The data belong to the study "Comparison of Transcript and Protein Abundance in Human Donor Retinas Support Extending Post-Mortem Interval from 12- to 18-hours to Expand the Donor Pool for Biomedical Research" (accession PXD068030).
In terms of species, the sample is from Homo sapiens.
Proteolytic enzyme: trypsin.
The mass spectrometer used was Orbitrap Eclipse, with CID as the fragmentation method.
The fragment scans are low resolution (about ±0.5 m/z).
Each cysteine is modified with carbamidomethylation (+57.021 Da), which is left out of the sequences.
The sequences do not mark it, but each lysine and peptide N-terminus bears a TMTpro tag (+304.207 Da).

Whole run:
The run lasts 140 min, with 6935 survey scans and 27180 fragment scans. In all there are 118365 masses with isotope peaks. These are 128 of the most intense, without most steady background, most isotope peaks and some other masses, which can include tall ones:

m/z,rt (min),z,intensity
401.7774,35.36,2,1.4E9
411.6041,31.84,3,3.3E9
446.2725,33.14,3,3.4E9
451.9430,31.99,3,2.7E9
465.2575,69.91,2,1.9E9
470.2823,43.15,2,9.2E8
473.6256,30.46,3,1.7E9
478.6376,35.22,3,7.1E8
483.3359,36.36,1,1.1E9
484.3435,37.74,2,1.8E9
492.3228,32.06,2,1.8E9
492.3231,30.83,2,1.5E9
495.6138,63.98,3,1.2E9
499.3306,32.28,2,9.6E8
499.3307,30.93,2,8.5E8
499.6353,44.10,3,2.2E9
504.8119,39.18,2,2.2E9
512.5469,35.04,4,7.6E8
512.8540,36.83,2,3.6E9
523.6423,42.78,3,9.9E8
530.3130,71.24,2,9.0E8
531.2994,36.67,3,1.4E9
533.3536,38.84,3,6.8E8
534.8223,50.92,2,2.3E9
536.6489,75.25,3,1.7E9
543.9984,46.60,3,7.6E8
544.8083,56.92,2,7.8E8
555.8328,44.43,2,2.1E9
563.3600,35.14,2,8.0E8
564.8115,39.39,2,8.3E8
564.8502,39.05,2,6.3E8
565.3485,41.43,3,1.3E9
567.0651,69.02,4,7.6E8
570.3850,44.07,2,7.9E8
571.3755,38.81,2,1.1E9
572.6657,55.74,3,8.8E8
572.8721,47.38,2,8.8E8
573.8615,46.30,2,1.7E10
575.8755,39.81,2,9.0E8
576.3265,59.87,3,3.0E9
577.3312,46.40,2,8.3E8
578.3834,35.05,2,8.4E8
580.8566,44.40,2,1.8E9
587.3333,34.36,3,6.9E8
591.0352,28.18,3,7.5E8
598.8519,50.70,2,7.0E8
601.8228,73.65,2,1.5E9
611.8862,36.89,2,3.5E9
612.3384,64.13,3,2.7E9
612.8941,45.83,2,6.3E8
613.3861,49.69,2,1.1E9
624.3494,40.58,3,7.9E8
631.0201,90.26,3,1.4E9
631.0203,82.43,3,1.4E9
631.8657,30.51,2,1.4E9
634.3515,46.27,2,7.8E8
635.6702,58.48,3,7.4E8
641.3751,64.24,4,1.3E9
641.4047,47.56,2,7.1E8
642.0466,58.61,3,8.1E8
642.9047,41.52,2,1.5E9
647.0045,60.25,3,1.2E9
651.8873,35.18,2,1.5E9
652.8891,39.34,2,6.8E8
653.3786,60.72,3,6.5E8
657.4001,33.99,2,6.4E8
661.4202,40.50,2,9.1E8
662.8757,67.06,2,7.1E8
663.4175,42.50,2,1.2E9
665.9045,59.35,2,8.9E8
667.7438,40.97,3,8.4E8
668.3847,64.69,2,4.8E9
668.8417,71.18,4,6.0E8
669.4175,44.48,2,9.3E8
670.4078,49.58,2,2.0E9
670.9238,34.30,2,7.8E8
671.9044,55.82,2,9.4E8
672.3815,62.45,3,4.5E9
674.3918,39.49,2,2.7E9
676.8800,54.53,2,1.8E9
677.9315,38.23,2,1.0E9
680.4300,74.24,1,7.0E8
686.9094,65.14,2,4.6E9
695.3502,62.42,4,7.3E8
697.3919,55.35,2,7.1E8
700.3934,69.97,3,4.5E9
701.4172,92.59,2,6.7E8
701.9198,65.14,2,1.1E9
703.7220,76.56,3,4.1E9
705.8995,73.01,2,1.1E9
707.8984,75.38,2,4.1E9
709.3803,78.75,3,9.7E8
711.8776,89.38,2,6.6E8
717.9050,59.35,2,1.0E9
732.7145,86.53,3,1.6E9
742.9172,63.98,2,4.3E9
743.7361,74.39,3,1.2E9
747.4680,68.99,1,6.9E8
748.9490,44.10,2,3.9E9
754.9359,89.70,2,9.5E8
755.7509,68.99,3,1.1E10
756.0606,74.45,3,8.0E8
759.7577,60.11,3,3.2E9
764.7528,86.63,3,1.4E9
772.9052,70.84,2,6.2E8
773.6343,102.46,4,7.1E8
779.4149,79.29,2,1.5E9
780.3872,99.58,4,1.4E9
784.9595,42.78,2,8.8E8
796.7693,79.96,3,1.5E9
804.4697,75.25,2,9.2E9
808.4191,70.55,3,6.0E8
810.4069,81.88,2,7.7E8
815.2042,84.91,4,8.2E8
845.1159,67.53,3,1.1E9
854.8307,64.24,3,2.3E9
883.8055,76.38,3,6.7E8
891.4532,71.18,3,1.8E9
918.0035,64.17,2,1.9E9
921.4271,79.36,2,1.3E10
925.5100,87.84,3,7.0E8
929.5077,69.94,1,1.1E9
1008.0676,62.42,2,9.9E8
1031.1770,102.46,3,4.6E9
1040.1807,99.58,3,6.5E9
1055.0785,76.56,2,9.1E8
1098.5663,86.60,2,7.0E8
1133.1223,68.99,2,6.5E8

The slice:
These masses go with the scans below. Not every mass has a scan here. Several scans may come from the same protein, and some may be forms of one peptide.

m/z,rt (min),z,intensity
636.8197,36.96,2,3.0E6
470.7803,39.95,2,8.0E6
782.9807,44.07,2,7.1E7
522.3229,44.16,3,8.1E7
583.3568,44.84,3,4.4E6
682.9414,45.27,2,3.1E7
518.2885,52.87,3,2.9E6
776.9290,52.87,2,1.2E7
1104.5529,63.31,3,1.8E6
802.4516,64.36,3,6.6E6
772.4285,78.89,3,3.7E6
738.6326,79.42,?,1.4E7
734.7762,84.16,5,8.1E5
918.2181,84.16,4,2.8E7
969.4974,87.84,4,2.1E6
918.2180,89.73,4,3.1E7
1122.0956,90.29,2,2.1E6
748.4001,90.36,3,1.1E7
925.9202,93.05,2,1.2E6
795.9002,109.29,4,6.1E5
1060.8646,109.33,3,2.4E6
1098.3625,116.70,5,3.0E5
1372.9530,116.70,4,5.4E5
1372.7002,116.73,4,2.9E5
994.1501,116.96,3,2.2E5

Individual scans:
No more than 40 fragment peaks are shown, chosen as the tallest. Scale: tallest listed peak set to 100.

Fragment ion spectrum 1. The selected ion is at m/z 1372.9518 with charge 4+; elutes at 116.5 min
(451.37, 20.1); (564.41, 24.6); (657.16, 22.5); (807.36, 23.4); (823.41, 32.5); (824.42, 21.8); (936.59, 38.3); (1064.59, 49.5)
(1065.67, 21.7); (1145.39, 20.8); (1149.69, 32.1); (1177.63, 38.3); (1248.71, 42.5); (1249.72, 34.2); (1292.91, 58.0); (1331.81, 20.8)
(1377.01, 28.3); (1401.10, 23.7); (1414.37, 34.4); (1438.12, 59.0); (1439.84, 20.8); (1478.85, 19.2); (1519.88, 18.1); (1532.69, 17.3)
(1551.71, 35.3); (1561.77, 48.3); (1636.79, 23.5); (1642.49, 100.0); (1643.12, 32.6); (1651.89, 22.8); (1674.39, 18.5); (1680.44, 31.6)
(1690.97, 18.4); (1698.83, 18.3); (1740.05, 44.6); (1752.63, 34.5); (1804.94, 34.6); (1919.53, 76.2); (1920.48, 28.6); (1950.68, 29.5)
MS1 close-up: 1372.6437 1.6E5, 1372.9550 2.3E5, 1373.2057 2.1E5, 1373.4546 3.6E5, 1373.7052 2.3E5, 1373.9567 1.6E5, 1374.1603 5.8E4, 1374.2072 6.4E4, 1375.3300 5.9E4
Peak annotations: y1 +K (451.37) | y2 +L (564.41) | y4 +NE (807.36) | y5 +E (936.59) | y6 +Q (1064.59) | y7 +L (1177.63) | y8 +A (1248.71) | y35(3+) (1636.79) | b4 (823.41) | b11 (1651.89) | b16(2+) (1149.69) | b23(2+) (1740.05) | b26(2+) +EYE (1950.68) | b4 iso1 (824.42) | y6 iso1 (1065.67) | y8 iso1 (1249.72)
Best match: EFLEPDSWETLDQQQFFTEEELKEYENIIALQENELK via the M+1 peak (probable, 85%)

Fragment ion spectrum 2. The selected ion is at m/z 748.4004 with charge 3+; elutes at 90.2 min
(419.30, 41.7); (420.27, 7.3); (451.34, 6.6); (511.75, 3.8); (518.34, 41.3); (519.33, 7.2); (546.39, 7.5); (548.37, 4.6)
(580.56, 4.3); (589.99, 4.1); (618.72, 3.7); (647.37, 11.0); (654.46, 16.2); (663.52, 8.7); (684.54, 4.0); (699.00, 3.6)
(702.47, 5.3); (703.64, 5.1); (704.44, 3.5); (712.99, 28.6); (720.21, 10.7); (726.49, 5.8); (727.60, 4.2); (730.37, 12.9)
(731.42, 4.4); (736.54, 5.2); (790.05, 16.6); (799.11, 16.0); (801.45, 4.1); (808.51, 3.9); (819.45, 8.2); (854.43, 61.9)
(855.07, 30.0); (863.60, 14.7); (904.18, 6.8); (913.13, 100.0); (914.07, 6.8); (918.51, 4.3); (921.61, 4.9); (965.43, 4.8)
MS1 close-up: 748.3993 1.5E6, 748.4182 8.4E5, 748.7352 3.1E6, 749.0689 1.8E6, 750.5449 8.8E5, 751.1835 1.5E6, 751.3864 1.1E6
Peak annotations: y3 +PFR (419.30) | y4 +V (518.34) | y5 +E (647.37) | y7 +AT (819.45) | y8 +V (918.51) | b5 (808.51) | b6 +L (921.61) | b10(2+) (663.52) | b11(2+) +V (712.99) | b13(2+) +AT (799.11) | b14(2+) +E (863.60) | b15(2+) +V (913.13) | y6-H2O (730.37) | y7-H2O (801.45) | b10-H2O(2+) (654.46) | b13-H2O(2+) (790.05) | b14-H2O(2+) (854.43) | y3 iso1 (420.27) | y4 iso1 (519.33)
Best match: GFLGELTSSEVATEVPFR (probable, 90%)

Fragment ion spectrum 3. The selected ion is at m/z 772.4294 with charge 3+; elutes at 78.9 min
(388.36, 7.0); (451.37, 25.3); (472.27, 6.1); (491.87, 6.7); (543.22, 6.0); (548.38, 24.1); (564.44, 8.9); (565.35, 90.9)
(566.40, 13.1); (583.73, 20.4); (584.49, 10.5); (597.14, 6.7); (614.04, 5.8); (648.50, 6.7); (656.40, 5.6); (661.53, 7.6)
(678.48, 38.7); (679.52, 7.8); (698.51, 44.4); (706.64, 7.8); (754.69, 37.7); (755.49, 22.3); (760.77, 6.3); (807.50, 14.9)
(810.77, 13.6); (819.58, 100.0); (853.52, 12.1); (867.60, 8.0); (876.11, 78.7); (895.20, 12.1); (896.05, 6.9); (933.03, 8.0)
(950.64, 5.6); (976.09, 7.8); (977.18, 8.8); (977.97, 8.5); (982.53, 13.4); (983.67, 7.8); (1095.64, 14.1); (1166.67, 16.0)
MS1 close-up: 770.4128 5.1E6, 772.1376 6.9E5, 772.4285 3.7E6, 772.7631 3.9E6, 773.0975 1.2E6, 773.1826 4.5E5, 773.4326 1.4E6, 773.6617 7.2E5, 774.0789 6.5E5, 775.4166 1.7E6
Peak annotations: y1 +K (451.37) | y2 +N (565.35) | y3 +I (678.48) | y4 +E (807.50) | b5 (853.52) | b6 +E (982.53) | b6(2+) (491.87) | b7 +L (1095.64) | b8 +A (1166.67) | b8(2+) (583.73) | b10(2+) +ND (698.51) | b11(2+) +L (754.69) | b12(2+) +E (819.58) | b13(2+) +I (876.11) | b14(2+) +N (933.03) | y3-NH3 (661.53) | b7(2+) or y2-NH3 (548.38) | y2 iso1 (566.40) | y3 iso1 (679.52) | b6 iso1 (983.67)
Best match: ASQYVELANDLEINK (secure, 99%)

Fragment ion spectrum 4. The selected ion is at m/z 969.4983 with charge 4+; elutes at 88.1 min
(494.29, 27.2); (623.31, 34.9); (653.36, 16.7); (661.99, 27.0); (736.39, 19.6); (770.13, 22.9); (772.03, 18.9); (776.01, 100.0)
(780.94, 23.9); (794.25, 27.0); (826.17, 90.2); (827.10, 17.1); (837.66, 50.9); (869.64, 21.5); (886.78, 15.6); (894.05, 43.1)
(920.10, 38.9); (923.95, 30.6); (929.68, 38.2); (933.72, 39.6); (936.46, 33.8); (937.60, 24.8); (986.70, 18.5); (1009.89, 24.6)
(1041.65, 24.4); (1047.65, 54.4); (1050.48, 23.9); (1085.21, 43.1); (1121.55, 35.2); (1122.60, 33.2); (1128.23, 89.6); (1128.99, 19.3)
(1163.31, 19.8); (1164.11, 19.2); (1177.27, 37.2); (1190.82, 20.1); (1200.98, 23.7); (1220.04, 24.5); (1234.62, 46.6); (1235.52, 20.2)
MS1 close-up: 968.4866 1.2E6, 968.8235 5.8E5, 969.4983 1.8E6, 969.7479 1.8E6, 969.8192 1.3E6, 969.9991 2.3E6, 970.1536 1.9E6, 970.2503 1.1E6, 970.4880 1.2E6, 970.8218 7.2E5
Peak annotations: y4 (494.29) | y5 +E (623.31) | y6 +L (736.39) | y13(2+) (776.01) | b6(2+) (661.99) | b9(2+) +SQI (826.17) | b10(2+) +S (869.64) | b11(2+) +Q (933.72) | b15(2+) (1163.31) | b16(2+) +L (1220.04)
Best match: KSQELQSQISQCNNALENSEELLEFATR (probable, 90%)

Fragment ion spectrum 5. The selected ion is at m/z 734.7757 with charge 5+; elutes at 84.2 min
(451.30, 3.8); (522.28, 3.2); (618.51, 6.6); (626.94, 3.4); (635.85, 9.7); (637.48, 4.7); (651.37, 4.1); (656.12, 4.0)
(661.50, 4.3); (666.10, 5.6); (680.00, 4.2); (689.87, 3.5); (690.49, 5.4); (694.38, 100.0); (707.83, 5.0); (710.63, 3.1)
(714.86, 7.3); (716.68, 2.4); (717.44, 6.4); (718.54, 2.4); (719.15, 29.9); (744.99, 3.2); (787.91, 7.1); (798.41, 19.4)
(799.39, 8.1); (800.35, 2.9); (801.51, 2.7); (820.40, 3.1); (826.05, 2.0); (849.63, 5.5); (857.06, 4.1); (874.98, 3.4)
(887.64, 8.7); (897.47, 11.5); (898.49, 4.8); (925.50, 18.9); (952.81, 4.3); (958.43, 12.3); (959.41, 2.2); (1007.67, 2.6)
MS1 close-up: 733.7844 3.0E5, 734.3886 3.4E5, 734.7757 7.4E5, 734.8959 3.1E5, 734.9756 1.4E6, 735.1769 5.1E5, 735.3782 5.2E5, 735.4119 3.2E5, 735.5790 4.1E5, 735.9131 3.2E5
Peak annotations: y4 (522.28) | y5 +E (651.37) | y6 +F (798.41) | y7 +V (897.47) | b18(3+) (887.64) | b19(3+) +L (925.50) | b20(3+) +V (958.43) | y6 iso1 (799.39) | y7 iso1 (898.49)
Best match: LMHPQPEDPAKESYQDANLVFEEFAR (secure, 99%)

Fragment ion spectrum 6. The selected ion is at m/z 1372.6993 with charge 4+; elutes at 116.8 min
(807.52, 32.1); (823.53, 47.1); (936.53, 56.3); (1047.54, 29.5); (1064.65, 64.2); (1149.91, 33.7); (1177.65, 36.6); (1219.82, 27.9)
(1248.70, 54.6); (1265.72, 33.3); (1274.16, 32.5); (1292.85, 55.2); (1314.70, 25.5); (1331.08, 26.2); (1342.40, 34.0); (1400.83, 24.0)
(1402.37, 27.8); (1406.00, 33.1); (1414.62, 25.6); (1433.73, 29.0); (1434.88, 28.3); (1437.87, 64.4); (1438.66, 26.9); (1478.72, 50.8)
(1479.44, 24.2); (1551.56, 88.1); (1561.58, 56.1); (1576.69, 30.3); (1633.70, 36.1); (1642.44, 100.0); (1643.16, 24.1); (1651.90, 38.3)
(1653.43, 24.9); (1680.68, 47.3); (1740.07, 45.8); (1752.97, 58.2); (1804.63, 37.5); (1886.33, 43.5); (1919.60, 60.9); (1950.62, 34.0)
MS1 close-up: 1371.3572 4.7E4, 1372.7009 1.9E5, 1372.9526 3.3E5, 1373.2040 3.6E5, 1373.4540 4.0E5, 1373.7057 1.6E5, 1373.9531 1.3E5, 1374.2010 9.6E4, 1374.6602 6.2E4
Peak annotations: y4 (807.52) | y5 +E (936.53) | y6 +Q (1064.65) | y7 +L (1177.65) | y8 +A (1248.70) | b4 (823.53) | b9 (1437.87) | b11 +TL (1651.90) | b23(2+) (1740.07) | b24(2+) +E (1804.63) | b25(2+) +Y (1886.33) | b26(2+) +E (1950.62) | y6-NH3 (1047.54) | y31-H2O(3+) or y31-NH3(3+) (1479.44)
Best match: EFLEPDSWETLDQQQFFTEEELKEYENIIALQENELK (probable, 90%)

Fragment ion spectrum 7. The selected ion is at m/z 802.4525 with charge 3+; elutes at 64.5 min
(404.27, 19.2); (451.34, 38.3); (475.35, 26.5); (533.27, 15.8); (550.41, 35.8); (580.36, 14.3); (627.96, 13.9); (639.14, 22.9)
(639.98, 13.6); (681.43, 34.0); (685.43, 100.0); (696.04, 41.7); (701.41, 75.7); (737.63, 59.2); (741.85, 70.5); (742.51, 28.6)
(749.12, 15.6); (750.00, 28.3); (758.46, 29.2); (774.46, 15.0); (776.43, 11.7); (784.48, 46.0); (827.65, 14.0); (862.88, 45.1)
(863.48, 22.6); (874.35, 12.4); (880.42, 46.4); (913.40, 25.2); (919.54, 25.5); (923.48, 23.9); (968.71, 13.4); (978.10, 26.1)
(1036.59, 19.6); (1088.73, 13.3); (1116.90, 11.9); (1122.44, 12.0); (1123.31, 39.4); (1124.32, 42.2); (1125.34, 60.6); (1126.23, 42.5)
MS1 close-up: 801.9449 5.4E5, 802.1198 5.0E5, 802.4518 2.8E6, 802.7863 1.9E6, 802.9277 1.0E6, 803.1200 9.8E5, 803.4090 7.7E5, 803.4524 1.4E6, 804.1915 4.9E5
Peak annotations: y1 +K (451.34) | y2 +E (580.36) | y3 +T (681.43) | y5 +LE (923.48) | b6(2+) (627.96) | b7(2+) +D (685.43) | b8(2+) +I (741.85) | b10(2+) +LE (862.88) | b11(2+) +T (913.40) | b12(2+) +E (978.10) | y6 or b4-H2O (1036.59)
Best match: MKGEAEDILETEK (secure, 99%)

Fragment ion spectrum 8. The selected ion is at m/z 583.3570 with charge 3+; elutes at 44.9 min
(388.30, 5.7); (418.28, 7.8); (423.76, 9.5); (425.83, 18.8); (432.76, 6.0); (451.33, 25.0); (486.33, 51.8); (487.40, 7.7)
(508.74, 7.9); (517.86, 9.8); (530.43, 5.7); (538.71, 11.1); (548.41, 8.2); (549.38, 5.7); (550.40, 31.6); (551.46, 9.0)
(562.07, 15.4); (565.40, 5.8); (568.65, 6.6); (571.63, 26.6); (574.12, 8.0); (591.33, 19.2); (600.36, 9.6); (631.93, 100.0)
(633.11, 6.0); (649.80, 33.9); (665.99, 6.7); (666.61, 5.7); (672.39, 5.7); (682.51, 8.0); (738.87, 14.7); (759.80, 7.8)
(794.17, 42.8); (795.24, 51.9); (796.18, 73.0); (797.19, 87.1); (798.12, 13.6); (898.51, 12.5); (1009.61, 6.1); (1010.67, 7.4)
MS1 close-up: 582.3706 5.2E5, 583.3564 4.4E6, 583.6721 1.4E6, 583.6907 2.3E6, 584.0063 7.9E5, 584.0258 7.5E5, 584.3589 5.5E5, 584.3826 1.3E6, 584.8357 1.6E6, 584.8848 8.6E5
Peak annotations: y4 (486.33) | y6 +AD (672.39) | y8 +PE (898.51) | y9(2+) +K (665.99) | b1 +L (418.28) | b2(2+) +K (425.83) | b4(2+) +PE (538.71) | b6(2+) +AD (631.93) | b7(2+) +T (682.51) | b8(2+) +L (738.87) | b5-H2O(2+) (565.40) | y4 iso1 (487.40)
Best match: LKPEADTLPR (secure, 99%)

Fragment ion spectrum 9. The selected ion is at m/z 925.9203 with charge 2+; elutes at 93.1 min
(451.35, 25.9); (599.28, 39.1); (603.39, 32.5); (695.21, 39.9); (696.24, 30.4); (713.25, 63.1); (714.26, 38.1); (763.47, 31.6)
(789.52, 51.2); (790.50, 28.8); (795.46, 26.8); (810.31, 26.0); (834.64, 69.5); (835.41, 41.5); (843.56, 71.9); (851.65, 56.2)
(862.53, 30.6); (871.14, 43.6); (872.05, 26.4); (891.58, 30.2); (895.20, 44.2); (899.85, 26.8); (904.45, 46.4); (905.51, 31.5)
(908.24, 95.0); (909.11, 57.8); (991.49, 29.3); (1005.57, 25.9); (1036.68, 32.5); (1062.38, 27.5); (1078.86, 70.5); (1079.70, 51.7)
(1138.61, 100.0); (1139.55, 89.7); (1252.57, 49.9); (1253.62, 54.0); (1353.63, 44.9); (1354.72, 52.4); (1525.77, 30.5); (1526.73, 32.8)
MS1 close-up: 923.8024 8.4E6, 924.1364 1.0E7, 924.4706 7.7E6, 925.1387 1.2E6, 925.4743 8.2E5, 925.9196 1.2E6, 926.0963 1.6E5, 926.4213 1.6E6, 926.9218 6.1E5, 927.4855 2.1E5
Peak annotations: y5 (599.28) | y6 +N (713.25) | y9 +DSF (1062.38) | b3 +ALN (603.39) | b4 +W (789.52) | b5 +D (904.45) | b6 +S (991.49) | b7 +F (1138.61) | b8 +N (1252.57) | b9 +T (1353.63) | b11 +GD (1525.77) | y6 iso1 (714.26) | b4 iso1 (790.50) | b5 iso1 (905.51) | b7 iso1 (1139.55) | b11 iso1 (1526.73)
Best match: ALNWDSFNTGDCF (secure, 99%)

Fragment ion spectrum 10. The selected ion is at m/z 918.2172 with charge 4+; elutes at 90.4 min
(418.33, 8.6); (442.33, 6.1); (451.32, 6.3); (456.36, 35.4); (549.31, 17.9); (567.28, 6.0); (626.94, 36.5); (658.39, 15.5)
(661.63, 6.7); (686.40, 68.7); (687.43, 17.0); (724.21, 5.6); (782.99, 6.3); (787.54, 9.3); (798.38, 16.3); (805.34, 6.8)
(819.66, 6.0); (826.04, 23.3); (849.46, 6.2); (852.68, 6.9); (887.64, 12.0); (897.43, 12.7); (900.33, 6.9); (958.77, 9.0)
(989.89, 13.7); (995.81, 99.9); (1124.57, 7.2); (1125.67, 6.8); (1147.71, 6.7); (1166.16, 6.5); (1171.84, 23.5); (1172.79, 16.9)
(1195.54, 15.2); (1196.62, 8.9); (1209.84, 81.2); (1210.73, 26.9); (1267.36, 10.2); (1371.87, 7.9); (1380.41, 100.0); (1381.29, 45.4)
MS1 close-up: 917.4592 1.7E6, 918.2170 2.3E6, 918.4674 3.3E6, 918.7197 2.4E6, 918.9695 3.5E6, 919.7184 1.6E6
Same neutral mass as scan 5, at another charge, but 6 min later. The peaks in common include that scan's b18(3+), y6 and y7.
Peak annotations: y6 (798.38) | y7 +V (897.43) | y9 +NL (1124.57) | y10 +A (1195.54) | y18(2+) (1209.84) | y19(2+) +D (1267.36) | y21(2+) +PE (1380.41) | y23(3+) +PQ (995.81) | b1 +L (418.33) | b2 +M (549.31) | b3 +H (686.40) | b5(2+) +PQ (456.36) | b8(2+) +PED (626.94) | b15(3+) (787.54) | b16(3+) +D (826.04) | b17(3+) +A (849.46) | b18(3+) +N (887.64) | y15-H2O(2+) (900.33) | b15-H2O(2+) (1171.84) | a3 (658.39) | b3 iso1 (687.43) | y10 iso1 (1196.62)
Best match: LMHPQPEDPAKESYQDANLVFEEFAR (secure, 99%)

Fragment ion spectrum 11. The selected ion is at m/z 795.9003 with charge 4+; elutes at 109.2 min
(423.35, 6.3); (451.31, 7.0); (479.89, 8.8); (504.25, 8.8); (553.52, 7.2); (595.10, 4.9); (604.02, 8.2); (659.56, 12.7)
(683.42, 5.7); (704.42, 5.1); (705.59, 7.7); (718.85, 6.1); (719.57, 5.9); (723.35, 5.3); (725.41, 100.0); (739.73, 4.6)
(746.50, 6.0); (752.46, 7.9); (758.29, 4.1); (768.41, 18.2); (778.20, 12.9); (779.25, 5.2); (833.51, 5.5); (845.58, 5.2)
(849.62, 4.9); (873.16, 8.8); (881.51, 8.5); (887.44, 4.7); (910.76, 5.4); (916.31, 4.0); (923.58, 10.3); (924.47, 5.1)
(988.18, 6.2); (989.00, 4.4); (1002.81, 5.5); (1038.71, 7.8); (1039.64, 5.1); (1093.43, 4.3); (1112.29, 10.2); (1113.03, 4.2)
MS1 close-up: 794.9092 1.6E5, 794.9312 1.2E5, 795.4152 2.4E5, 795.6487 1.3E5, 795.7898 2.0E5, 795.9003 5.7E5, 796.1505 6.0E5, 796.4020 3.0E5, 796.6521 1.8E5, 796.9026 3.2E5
Peak annotations: y4 (504.25) | y6 +SL (704.42) | y7 +E (833.51) | y14(2+) (873.16) | y15(2+) +T (923.58) | y16(2+) +E (988.18) | y17(2+) +T (1038.71) | y18(2+) +F (1112.29) | b4 (746.50) | b5 +V (845.58) | b6(2+) +L (479.89) | b8(2+) +FT (604.02)
Best match: ILSQVLFTETDDPEEYYESLSELR (probable, 90%)

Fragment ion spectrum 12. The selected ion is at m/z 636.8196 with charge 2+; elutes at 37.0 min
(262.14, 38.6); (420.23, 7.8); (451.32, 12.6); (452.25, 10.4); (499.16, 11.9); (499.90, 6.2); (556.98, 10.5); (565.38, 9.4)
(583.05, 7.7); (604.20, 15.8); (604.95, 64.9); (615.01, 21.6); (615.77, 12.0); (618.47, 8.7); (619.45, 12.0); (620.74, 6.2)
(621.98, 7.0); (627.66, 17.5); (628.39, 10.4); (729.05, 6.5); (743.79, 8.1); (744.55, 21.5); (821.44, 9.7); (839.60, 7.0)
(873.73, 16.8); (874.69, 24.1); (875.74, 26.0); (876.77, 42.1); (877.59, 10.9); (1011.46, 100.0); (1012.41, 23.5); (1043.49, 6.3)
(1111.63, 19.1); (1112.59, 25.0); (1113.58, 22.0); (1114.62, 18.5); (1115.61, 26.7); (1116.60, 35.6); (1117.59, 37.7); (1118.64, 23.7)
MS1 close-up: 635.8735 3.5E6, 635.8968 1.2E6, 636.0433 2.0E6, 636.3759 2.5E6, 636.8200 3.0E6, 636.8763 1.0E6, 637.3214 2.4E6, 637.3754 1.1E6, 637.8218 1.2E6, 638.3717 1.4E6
Peak annotations: y2 +SR (262.14) | b2 +FI (565.38) | b4 +NC (839.60) | b6 +GD (1011.46) | y7 or b4-H2O (821.44) | precursor-H2O(2+) (627.66) | b6 iso1 (1012.41)
Best match: FINCGDSR (probable, 95%)

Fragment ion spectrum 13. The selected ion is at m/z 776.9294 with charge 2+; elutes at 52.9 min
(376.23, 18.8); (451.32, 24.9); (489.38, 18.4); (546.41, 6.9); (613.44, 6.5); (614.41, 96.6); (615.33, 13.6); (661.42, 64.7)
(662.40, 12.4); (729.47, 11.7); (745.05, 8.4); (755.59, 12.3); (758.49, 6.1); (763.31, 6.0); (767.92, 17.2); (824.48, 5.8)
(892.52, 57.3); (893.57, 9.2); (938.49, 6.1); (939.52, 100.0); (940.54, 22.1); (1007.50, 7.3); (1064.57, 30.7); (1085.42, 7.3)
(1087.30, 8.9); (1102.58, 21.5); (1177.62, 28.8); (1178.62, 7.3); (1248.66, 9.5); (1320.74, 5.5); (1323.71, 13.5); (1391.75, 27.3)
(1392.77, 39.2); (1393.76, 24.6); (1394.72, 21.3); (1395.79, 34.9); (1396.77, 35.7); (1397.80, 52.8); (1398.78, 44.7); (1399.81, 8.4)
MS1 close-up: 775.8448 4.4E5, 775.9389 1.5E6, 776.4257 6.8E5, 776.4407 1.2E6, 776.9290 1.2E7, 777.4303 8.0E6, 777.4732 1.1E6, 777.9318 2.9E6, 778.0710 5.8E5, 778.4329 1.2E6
Peak annotations: y1 +K (451.32) | y2 +Y (614.41) | y3 +D (729.47) | y4 +Y (892.52) | y5 +D (1007.50) | y6 +G (1064.57) | y7 +L (1177.62) | b1 +A (376.23) | b2 +L (489.38) | b3 +G (546.41) | b4 +D (661.42) | b5 +Y (824.48) | b6 +D (939.52) | b7 +Y (1102.58) | precursor-H2O(2+) (767.92) | y2 iso1 (615.33) | b4 iso1 (662.40) | y4 iso1 (893.57) | b6 iso1 (940.54) | y7 iso1 (1178.62)
Best match: ALGDYDYK (secure, 99%)

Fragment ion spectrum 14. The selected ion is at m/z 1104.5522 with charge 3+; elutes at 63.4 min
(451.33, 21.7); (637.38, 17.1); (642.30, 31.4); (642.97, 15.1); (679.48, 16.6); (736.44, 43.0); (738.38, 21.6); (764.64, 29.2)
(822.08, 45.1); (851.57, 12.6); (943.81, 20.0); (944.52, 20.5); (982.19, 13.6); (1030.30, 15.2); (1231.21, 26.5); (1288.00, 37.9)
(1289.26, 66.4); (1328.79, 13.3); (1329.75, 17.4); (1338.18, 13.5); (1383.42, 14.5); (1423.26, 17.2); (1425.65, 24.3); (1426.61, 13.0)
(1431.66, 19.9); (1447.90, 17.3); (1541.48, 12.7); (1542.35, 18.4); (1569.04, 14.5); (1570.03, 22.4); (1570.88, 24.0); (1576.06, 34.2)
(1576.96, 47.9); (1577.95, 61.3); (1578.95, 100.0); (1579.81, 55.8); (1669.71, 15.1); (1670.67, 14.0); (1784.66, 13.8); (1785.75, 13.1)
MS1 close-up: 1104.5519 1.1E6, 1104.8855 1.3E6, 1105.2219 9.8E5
Peak annotations: y1 +K (451.33) | y2 +W (637.38) | y3 +T (738.38) | y4 +L (851.57) | y5(2+) +K (642.30) | y7(2+) +ED (764.64) | y8(2+) +D (822.08) | y10(2+) +ED (943.81) | y12(2+) +GD (1030.30) | y18(2+) (1383.42) | y19(2+) +E (1447.90) | b10 (1425.65) | b12 +ED (1669.71) | b13 +D (1784.66) | b16(2+) +EDK (1231.21) | b17(2+) +L (1288.00) | b18(2+) +T (1338.18) | b19(2+) +W (1431.66) | b10 iso1 (1426.61) | b12 iso1 (1670.67) | b13 iso1 (1785.75)
Best match: LETNTTECGDEDDEDKLTWK (secure, 99%)

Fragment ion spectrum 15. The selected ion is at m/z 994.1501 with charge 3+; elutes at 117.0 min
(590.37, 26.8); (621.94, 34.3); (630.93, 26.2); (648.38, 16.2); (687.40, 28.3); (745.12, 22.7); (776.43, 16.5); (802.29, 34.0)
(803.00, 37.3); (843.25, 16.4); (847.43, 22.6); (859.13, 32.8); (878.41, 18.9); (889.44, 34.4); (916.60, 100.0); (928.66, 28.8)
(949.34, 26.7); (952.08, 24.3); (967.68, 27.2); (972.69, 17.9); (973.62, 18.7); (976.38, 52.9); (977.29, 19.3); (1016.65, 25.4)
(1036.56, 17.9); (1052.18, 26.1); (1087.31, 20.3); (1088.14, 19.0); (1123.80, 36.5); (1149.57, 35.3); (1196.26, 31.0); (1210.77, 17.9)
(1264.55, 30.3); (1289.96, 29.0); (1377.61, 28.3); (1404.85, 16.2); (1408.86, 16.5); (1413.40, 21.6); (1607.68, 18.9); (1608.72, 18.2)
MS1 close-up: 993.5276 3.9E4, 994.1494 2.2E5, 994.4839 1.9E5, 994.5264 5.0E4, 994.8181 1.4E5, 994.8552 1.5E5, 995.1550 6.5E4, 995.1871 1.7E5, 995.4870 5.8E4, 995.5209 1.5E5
Peak annotations: y8 (878.41) | y9 +A (949.34) | y11 +AE (1149.57) | y12 +D (1264.55) | y13 +L (1377.61) | y15 +DD (1607.68) | y21(2+) (1196.26) | b3 +AVD (590.37) | b4 +W (776.43) | b5 +I (889.44) | b6 +F (1036.56) | b7 +S (1123.80) | b8(2+) +H (630.93) | b9(2+) +I (687.40) | b10(2+) +D (745.12) | b11(2+) +D (802.29) | b12(2+) +L (859.13) | b13(2+) +D (916.60) | b14(2+) +A (952.08) | b15(2+) +E (1016.65) | b16(2+) +A (1052.18) | b19(2+) +AMD (1210.77) | y15 iso1 (1608.72)
Best match: AVDWIFSHIDDLDAEAAMDISEGR (secure, 99%)

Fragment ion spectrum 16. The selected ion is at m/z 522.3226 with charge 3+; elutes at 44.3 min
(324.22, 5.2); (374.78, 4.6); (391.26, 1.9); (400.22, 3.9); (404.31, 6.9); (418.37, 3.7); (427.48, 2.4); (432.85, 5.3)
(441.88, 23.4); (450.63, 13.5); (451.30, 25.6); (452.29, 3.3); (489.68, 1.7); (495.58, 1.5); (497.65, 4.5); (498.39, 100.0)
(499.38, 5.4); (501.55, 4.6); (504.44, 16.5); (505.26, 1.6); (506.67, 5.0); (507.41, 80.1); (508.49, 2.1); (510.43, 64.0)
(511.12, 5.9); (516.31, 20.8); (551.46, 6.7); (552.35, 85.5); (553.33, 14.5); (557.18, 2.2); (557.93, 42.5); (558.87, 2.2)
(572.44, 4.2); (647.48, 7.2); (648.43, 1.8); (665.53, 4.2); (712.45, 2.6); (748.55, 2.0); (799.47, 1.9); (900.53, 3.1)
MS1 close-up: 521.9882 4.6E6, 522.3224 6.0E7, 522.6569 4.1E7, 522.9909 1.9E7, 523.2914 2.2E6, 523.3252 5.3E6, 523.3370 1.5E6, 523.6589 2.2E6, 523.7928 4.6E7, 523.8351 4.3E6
Peak annotations: y1 +K (451.30) | y2 +T (552.35) | y3 +L (665.53) | y5(2+) +ST (427.48) | b1 +V (404.31) | b4 +PPN (712.45) | b5 +S (799.47) | b5(2+) (400.22) | b6 +T (900.53) | b6(2+) (450.63) | b7(2+) +L (507.41) | b8(2+) +T (557.93) | y3-H2O (647.48) | y4-H2O(2+) (374.78) | b6-H2O(2+) (441.88) | b7-H2O(2+) (498.39) | precursor-H2O(3+) (516.31) | y1 iso1 (452.29) | y2 iso1 (553.33) | y3-H2O iso1 (648.43)
Best match: VPPNSTLTK (secure, 99%)

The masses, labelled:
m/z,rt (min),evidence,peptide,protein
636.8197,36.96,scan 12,FINCGDSR,PPM1B (or a close relative)
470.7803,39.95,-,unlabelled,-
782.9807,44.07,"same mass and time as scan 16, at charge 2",VPPNSTLTK,SAG
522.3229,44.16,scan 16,VPPNSTLTK,SAG
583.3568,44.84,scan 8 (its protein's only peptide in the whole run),LKPEADTLPR,HEPACAM (rests on one peptide)
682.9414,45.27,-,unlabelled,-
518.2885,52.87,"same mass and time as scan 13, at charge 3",ALGDYDYK,PPM1B
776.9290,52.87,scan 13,ALGDYDYK,PPM1B
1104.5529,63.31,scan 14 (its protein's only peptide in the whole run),LETNTTECGDEDDEDKLTWK,ANO2 (rests on one peptide)
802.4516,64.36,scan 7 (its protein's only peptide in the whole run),MKGEAEDILETEK,PLGRKT (rests on one peptide)
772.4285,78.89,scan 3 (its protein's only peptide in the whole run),ASQYVELANDLEINK,IFT88 (rests on one peptide)
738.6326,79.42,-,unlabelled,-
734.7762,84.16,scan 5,LMHPQPEDPAKESYQDANLVFEEFAR,SAG
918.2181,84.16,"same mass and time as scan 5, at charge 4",LMHPQPEDPAKESYQDANLVFEEFAR,SAG
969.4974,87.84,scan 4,KSQELQSQISQCNNALENSEELLEFATR,FSD1L
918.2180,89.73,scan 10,LMHPQPEDPAKESYQDANLVFEEFAR,SAG
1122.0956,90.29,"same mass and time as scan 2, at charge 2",GFLGELTSSEVATEVPFR,SAG
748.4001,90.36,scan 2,GFLGELTSSEVATEVPFR,SAG
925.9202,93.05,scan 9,ALNWDSFNTGDCF,CAPG
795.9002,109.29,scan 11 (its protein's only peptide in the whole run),ILSQVLFTETDDPEEYYESLSELR,JMY (rests on one peptide)
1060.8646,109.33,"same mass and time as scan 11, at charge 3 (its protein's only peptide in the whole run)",ILSQVLFTETDDPEEYYESLSELR,JMY (rests on one peptide)
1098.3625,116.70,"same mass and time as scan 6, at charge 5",EFLEPDSWETLDQQQFFTEEELKEYENIIALQENELK,NUCB2
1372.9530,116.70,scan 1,EFLEPDSWETLDQQQFFTEEELKEYENIIALQENELK via the M+1 peak,NUCB2
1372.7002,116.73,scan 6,EFLEPDSWETLDQQQFFTEEELKEYENIIALQENELK,NUCB2
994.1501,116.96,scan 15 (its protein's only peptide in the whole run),AVDWIFSHIDDLDAEAAMDISEGR,USP5 (rests on one peptide)

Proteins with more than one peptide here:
- Scans 2, 5, 10 and 16: 3 peptides of S-arrestin (SAG, P10523). These scans cover residues 272-280 and 341-384 of its 405 residues.
- Scans 12 and 13: 2 peptides of Protein phosphatase 1B (PPM1B, O75688). These scans cover residues 146-153 and 201-208 of its 479 residues. 1 of the peptides could also come from a close relative.